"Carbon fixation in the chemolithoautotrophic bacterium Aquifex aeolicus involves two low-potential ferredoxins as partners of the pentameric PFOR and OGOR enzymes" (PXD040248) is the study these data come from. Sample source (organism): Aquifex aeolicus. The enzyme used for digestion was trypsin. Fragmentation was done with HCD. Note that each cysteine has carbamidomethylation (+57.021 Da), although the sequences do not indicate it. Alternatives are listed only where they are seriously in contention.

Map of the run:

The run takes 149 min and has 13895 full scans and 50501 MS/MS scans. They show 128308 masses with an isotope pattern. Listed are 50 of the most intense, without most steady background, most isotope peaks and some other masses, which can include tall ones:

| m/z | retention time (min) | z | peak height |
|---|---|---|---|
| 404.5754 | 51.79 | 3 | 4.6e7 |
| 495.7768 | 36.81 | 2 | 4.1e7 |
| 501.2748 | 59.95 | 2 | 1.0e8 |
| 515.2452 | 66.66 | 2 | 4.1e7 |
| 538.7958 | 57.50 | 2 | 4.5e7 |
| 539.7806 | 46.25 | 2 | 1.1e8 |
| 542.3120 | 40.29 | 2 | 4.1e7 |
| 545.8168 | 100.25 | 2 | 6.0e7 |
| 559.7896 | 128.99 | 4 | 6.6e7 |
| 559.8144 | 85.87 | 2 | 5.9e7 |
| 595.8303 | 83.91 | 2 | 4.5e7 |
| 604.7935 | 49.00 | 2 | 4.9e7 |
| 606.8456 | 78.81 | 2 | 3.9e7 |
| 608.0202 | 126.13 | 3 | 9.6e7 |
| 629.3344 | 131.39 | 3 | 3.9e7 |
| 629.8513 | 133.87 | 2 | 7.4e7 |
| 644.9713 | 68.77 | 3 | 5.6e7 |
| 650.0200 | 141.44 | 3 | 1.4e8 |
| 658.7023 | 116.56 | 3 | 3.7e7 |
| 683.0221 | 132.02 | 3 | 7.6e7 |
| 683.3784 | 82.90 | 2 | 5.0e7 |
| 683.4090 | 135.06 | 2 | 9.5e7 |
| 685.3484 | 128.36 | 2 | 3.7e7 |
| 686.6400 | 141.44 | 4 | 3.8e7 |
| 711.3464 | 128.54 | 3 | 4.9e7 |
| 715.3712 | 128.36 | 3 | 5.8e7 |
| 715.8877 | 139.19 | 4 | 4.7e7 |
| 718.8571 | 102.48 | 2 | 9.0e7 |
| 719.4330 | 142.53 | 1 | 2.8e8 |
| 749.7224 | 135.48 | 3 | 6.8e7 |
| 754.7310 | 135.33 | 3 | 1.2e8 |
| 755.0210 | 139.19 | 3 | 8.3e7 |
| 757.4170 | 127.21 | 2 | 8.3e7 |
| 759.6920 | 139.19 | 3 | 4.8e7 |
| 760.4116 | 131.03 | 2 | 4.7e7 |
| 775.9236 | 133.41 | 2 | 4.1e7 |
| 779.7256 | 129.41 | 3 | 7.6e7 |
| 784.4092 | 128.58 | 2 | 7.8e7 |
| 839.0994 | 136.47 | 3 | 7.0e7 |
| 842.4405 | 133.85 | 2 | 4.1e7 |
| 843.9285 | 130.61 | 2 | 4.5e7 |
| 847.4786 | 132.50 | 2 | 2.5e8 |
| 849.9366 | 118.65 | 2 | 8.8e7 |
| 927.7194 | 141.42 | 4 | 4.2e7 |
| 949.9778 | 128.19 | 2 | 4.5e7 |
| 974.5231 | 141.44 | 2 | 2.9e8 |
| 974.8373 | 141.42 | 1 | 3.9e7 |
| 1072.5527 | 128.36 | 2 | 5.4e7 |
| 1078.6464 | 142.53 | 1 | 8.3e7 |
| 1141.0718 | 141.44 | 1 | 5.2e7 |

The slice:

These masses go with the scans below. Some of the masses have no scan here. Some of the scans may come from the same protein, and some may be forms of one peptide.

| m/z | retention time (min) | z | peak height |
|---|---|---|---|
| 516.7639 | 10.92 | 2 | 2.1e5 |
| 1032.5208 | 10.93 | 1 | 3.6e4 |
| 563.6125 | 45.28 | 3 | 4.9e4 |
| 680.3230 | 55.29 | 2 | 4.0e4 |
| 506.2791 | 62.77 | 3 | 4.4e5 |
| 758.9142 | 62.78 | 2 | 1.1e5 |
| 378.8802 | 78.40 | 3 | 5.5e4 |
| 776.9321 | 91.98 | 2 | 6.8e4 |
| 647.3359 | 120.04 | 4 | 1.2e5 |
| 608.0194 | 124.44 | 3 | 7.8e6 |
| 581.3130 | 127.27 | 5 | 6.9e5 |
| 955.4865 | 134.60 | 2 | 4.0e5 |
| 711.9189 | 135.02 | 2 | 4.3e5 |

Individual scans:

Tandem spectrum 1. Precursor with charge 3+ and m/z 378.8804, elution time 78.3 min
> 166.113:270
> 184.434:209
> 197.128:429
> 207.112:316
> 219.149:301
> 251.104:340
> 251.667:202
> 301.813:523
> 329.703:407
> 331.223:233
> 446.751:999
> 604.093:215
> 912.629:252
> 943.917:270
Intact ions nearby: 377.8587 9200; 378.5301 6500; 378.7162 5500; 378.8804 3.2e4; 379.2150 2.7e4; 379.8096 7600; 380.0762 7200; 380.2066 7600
Fragment matches:
y2: 331.223
y2++: 166.113
y5++: 329.703
y7++: 446.751
Peptide call: ELSFLVDRR 90%

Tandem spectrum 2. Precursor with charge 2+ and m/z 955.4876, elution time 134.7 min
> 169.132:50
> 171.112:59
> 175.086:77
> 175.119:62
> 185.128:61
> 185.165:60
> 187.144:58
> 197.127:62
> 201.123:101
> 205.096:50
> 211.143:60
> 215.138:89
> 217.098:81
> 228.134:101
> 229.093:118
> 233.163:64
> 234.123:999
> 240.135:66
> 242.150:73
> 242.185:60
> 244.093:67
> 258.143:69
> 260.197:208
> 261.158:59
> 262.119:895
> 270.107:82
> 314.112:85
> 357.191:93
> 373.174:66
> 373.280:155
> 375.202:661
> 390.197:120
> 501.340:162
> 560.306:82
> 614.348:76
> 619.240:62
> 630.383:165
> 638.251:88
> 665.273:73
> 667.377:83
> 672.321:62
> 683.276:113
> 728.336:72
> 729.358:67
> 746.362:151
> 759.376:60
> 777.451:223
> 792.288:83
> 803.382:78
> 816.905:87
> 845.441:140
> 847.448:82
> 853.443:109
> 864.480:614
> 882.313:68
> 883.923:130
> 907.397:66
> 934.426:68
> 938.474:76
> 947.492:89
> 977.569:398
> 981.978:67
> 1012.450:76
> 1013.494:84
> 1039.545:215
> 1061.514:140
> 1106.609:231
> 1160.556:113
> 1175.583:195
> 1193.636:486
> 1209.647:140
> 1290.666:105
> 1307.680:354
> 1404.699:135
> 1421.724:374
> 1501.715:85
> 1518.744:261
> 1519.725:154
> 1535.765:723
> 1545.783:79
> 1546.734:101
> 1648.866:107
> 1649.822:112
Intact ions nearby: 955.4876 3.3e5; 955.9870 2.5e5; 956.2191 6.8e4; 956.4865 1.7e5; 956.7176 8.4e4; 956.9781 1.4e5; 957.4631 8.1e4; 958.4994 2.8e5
Fragment matches:
y2: 260.197
y3: 373.280
y4: 501.340
y5: 630.383
y6: 777.451
y7: 864.480
y8: 977.569
y9: 1106.609
y10: 1193.636
y11: 1307.680
y12: 1421.724
y13: 1535.765
y14: 1648.866
b2: 262.119
b3: 375.202
y2-H2O: 242.185
y7-NH3: 847.448
y11-NH3: 1290.666
y12-NH3: 1404.699
y13-NH3: 1518.744
y13-H2O++: 759.376
b3-H2O: 357.191
a2: 234.123
int. LS: 201.123
int. IN: 228.134
int. NN: 229.093
int. FI-CO: 233.163
int. QL: 242.150
int. FI: 261.158
Peptide call: NFINNNSELSFEQLLK 99%

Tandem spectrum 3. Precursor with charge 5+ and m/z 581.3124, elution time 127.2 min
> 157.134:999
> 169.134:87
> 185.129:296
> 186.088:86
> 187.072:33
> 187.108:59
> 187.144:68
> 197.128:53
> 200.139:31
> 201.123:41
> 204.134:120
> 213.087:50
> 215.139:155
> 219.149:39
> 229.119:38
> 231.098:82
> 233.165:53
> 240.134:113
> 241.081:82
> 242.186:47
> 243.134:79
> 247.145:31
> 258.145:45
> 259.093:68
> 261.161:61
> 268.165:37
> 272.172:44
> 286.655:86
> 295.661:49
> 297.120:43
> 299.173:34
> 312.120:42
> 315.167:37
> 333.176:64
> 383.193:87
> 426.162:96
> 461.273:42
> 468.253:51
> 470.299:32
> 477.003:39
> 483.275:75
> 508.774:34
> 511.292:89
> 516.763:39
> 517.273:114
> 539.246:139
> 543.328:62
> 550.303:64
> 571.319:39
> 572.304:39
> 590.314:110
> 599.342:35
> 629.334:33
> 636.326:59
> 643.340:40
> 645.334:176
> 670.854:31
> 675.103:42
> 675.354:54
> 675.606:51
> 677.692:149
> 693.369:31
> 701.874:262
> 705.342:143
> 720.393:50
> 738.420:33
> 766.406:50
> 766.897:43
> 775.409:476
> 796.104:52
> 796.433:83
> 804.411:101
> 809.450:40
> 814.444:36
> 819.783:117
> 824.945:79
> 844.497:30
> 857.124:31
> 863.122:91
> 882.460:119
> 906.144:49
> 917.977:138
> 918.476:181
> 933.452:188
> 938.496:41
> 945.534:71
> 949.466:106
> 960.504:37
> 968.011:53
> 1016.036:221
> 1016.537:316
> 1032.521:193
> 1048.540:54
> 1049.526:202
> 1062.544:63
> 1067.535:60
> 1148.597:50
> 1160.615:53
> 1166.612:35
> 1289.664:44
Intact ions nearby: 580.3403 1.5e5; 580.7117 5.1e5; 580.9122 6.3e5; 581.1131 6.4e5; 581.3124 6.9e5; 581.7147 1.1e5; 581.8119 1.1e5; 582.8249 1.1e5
Fragment matches:
y2: 204.134
y3: 333.176
y4: 461.273
y5: 590.314
y5++: 295.661
y6: 705.342
y7: 804.411
y8: 933.452
y9: 1032.521
y9++: 516.763
y10: 1160.615
y11: 1289.664
y11++: 645.334
y12++: 701.874
y12+++: 468.253
y13++: 775.409
y13+++: 517.273
y14++: 824.945
y14+++: 550.303
y15++: 882.460
y16++: 917.977
y18++: 1016.036
y18+++: 677.692
y19+++: 720.393
y21+++: 796.104
y22+++: 819.783
b2: 185.129
b25+++: 918.476
y2-NH3: 187.108
y3-H2O: 315.167
y5-H2O: 572.304
y5-H2O++: 286.655
y11-H2O++: 636.326
y12-NH3++: 693.369
y13-H2O++: 766.406
y13-NH3++: 766.897
a2: 157.134
int. PV-CO: 169.134
int. AN: 186.088
int. AD: 187.072
int. PV: 197.128
int. VE-CO: 201.123
int. LE-CO: 215.139
int. VF-CO: 219.149
int. VE: 229.119
int. EE-CO: 231.098
int. FL-CO: 233.165
int. EK-H2O: 240.134
int. EE-H2O: 241.081
int. LK: 242.186
int. LE: 243.134
int. VF: 247.145
int. EK: 258.145
int. EE: 259.093
int. FL: 261.161
int. PVA: 268.165
int. ANL: 299.173
int. PVAD: 383.193
int. LEKV: 470.299
int. PVADVF: 629.334
y21+++ 13C: 796.433
y18++ 13C: 1016.537
Peptide call: ALEEANLKPVADVFLEKVEVDEKEGK at M+3 85%; else ALEEAN[+0.9840]LKPVADVFLEKVEVDEKEGK at M+2 10%
Either deamidation, or the instrument picked a heavier isotope.

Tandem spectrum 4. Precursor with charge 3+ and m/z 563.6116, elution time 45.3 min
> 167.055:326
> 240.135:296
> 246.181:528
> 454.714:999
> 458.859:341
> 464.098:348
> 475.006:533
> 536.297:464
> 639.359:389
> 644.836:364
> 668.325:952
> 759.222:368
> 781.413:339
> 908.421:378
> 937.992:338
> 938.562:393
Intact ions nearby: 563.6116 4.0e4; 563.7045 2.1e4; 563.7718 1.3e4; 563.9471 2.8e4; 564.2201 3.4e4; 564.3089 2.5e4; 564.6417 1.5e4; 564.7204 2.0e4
Fragment matches:
y6: 668.325
y7: 781.413
b4: 536.297
b7: 908.421
b7++: 454.714
Peptide call: LREHENEIFGSTEK 60%

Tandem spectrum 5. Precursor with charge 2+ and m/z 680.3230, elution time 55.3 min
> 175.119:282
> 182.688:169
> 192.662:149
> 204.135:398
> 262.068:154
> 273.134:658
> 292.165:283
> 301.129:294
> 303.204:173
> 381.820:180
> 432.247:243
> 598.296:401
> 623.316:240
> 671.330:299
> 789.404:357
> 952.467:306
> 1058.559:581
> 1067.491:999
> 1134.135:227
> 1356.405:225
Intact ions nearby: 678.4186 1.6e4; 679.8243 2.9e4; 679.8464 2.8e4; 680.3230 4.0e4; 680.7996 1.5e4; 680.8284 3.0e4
Fragment matches:
y2: 204.135
y3: 303.204
y4: 432.247
y7: 789.404
y8: 952.467
y9: 1067.491
y10++: 598.296
b2: 292.165
Peptide call: YKDYVEEEVGK at M+1 90%

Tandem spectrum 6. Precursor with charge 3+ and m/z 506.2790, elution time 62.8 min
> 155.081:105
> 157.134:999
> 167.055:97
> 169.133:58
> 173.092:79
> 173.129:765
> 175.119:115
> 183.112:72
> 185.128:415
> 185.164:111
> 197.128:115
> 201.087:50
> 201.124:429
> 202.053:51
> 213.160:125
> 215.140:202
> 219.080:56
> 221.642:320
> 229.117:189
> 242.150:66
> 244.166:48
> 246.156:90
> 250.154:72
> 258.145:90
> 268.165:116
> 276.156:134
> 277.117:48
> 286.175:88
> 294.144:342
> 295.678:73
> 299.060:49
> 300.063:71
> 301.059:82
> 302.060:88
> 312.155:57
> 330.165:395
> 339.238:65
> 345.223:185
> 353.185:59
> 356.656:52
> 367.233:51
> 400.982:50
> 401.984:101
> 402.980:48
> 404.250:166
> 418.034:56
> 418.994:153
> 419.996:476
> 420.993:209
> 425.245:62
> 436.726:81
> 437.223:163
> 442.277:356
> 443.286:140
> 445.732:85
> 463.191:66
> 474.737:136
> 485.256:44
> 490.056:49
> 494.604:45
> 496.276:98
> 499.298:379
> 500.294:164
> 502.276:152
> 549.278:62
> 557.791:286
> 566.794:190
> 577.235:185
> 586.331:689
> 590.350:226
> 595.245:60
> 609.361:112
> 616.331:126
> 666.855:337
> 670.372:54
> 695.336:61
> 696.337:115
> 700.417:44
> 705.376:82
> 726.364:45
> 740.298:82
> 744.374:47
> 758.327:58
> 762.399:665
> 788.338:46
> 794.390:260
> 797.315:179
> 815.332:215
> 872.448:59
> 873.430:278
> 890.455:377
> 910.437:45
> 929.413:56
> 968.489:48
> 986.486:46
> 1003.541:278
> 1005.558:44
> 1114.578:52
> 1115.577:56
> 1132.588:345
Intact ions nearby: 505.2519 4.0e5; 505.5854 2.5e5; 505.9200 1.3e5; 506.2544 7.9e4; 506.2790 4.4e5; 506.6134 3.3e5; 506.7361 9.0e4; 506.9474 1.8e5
Fragment matches:
y2: 276.156
y3: 404.250
y5: 590.350
y5++: 295.678
y6: 705.376
y7: 762.399
y8: 890.455
y8++: 445.732
y9: 1003.541
y9++: 502.276
y10: 1132.588
y10++: 566.794
y11++: 616.331
y12++: 666.855
b2: 185.128
b3: 286.175
y2-H2O: 258.145
y8-H2O: 872.448
y8-NH3: 873.430
y8-H2O++: 436.726
y8-NH3++: 437.223
y10-H2O: 1114.578
y10-H2O++: 557.791
b3-H2O: 268.165
b4-H2O: 367.233
b5-H2O: 496.276
b6-H2O: 609.361
a2: 157.134
int. TVE-H2O: 312.155
int. TVE: 330.165
y10-H2O 13C: 1115.577
Peptide call: ALTVEIQGDSVKEK 99%
Looks chimeric with: EDVHNYGLSGPVAR, 3+, precursor 505.25. Ions: y1 175.119, y2 246.156, y3 345.223, y4 442.277, y5 499.298, y6 586.331, b5 595.245, b7 815.332

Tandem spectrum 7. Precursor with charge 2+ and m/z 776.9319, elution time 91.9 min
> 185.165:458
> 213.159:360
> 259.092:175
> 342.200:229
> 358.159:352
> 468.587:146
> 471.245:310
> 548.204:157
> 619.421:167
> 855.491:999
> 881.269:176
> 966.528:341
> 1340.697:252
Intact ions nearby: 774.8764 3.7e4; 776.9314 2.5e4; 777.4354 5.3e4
Fragment matches:
y8: 855.491
y12: 1340.697
b2: 213.159
b3: 342.200
b4: 471.245
y9-NH3: 966.528
a2: 185.165
int. EE: 259.092
int. VEE: 358.159
Peptide call: IVEEVQPIAEANIK 90%

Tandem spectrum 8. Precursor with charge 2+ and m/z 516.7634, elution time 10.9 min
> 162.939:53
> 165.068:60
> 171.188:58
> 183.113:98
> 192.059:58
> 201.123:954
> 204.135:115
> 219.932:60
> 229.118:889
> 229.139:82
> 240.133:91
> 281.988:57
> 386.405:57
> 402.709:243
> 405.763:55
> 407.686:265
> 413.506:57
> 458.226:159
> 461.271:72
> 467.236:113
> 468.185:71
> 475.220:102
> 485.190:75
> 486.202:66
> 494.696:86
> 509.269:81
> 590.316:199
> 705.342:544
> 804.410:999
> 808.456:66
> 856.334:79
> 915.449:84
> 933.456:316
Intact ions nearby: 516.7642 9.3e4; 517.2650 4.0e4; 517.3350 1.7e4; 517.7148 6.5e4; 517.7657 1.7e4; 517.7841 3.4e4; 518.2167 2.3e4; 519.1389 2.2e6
Fragment matches:
y2: 204.135
y4: 461.271
y5: 590.316
y6: 705.342
y7: 804.410
y7++: 402.709
y8: 933.456
y8++: 467.236
b2: 229.118
y8-H2O: 915.449
y8-H2O++: 458.226
a2: 201.123
Peptide call: VEVDEKEGK 99%

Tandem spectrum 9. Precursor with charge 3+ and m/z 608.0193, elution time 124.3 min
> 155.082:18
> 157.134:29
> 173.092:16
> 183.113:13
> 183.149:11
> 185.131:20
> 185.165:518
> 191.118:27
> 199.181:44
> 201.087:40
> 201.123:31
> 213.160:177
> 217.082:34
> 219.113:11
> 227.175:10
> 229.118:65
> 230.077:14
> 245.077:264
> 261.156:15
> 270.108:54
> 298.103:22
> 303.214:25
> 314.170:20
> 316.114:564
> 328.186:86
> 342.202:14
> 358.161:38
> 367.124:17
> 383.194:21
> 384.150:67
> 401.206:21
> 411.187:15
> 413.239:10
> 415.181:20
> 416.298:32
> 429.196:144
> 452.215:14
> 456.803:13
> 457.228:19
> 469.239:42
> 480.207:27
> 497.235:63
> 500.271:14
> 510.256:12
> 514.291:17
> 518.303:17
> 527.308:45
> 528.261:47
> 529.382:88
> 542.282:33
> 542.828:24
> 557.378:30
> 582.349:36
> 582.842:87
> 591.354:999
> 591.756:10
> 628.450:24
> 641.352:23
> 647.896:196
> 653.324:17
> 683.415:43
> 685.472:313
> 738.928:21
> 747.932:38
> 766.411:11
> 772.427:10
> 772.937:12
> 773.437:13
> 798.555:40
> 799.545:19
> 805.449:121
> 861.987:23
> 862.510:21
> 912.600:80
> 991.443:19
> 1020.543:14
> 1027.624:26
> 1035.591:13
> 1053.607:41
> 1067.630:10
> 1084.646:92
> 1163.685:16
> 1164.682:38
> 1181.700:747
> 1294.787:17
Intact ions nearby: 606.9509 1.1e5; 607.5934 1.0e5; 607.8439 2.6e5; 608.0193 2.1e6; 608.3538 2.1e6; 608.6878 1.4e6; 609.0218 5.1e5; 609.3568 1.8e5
Fragment matches: -
Peptide call: not identified

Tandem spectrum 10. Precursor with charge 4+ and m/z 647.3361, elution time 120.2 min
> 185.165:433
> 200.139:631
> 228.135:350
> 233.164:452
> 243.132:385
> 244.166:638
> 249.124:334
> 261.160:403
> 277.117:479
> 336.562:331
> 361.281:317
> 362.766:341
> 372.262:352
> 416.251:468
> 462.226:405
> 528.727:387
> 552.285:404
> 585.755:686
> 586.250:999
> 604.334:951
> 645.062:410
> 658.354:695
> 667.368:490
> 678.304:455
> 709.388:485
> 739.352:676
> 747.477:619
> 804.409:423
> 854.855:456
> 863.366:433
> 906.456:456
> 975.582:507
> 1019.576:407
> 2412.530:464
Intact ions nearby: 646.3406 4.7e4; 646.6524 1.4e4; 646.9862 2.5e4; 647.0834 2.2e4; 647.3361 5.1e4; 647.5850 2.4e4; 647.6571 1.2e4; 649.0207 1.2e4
Fragment matches:
y2: 244.166
y3: 372.262
y6: 747.477
y8: 975.582
b9++: 528.727
b10++: 585.755
Peptide call: GEYHHDGFININNVDIYLVKPK at M+1 90%

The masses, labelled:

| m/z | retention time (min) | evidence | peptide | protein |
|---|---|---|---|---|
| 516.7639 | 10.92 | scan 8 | VEVDEKEGK | tig |
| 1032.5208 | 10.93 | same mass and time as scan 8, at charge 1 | VEVDEKEGK | tig |
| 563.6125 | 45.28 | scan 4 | LREHENEIFGSTEK (uncertain) | CRISPR type III-associated protein domain-containing protein (O66703), if the peptide is right |
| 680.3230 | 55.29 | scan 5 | YKDYVEEEVGK at M+1 | tig |
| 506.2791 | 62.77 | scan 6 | ALTVEIQGDSVKEK | tig |
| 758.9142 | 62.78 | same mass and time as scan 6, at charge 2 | ALTVEIQGDSVKEK | tig |
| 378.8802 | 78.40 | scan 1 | ELSFLVDRR | tig |
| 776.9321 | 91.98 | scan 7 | IVEEVQPIAEANIK | tig |
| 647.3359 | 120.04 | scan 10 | GEYHHDGFININNVDIYLVKPK at M+1 | CRISPR type III-associated protein domain-containing protein (O66703) |
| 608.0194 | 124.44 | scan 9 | unknown | - |
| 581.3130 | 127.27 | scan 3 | ALEEANLKPVADVFLEKVEVDEKEGK at M+3 | tig |
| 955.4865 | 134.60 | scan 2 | NFINNNSELSFEQLLK | CRISPR type III-associated protein domain-containing protein (O66703) |
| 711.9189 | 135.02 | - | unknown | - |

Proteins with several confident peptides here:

- Scans 1, 3, 5, 6, 7 and 8: 6 peptides of Trigger factor (tig, O67358). These scans cover residues 47-60, 91-101, 111-136, 341-349 and 368-381 of its 478 residues.
- Scans 2 and 10: 2 peptides of CRISPR type III-associated protein domain-containing protein (aq_382, O66703). These scans cover residues 177-198 and 274-289 of its 295 residues. Scan 4 may belong here too.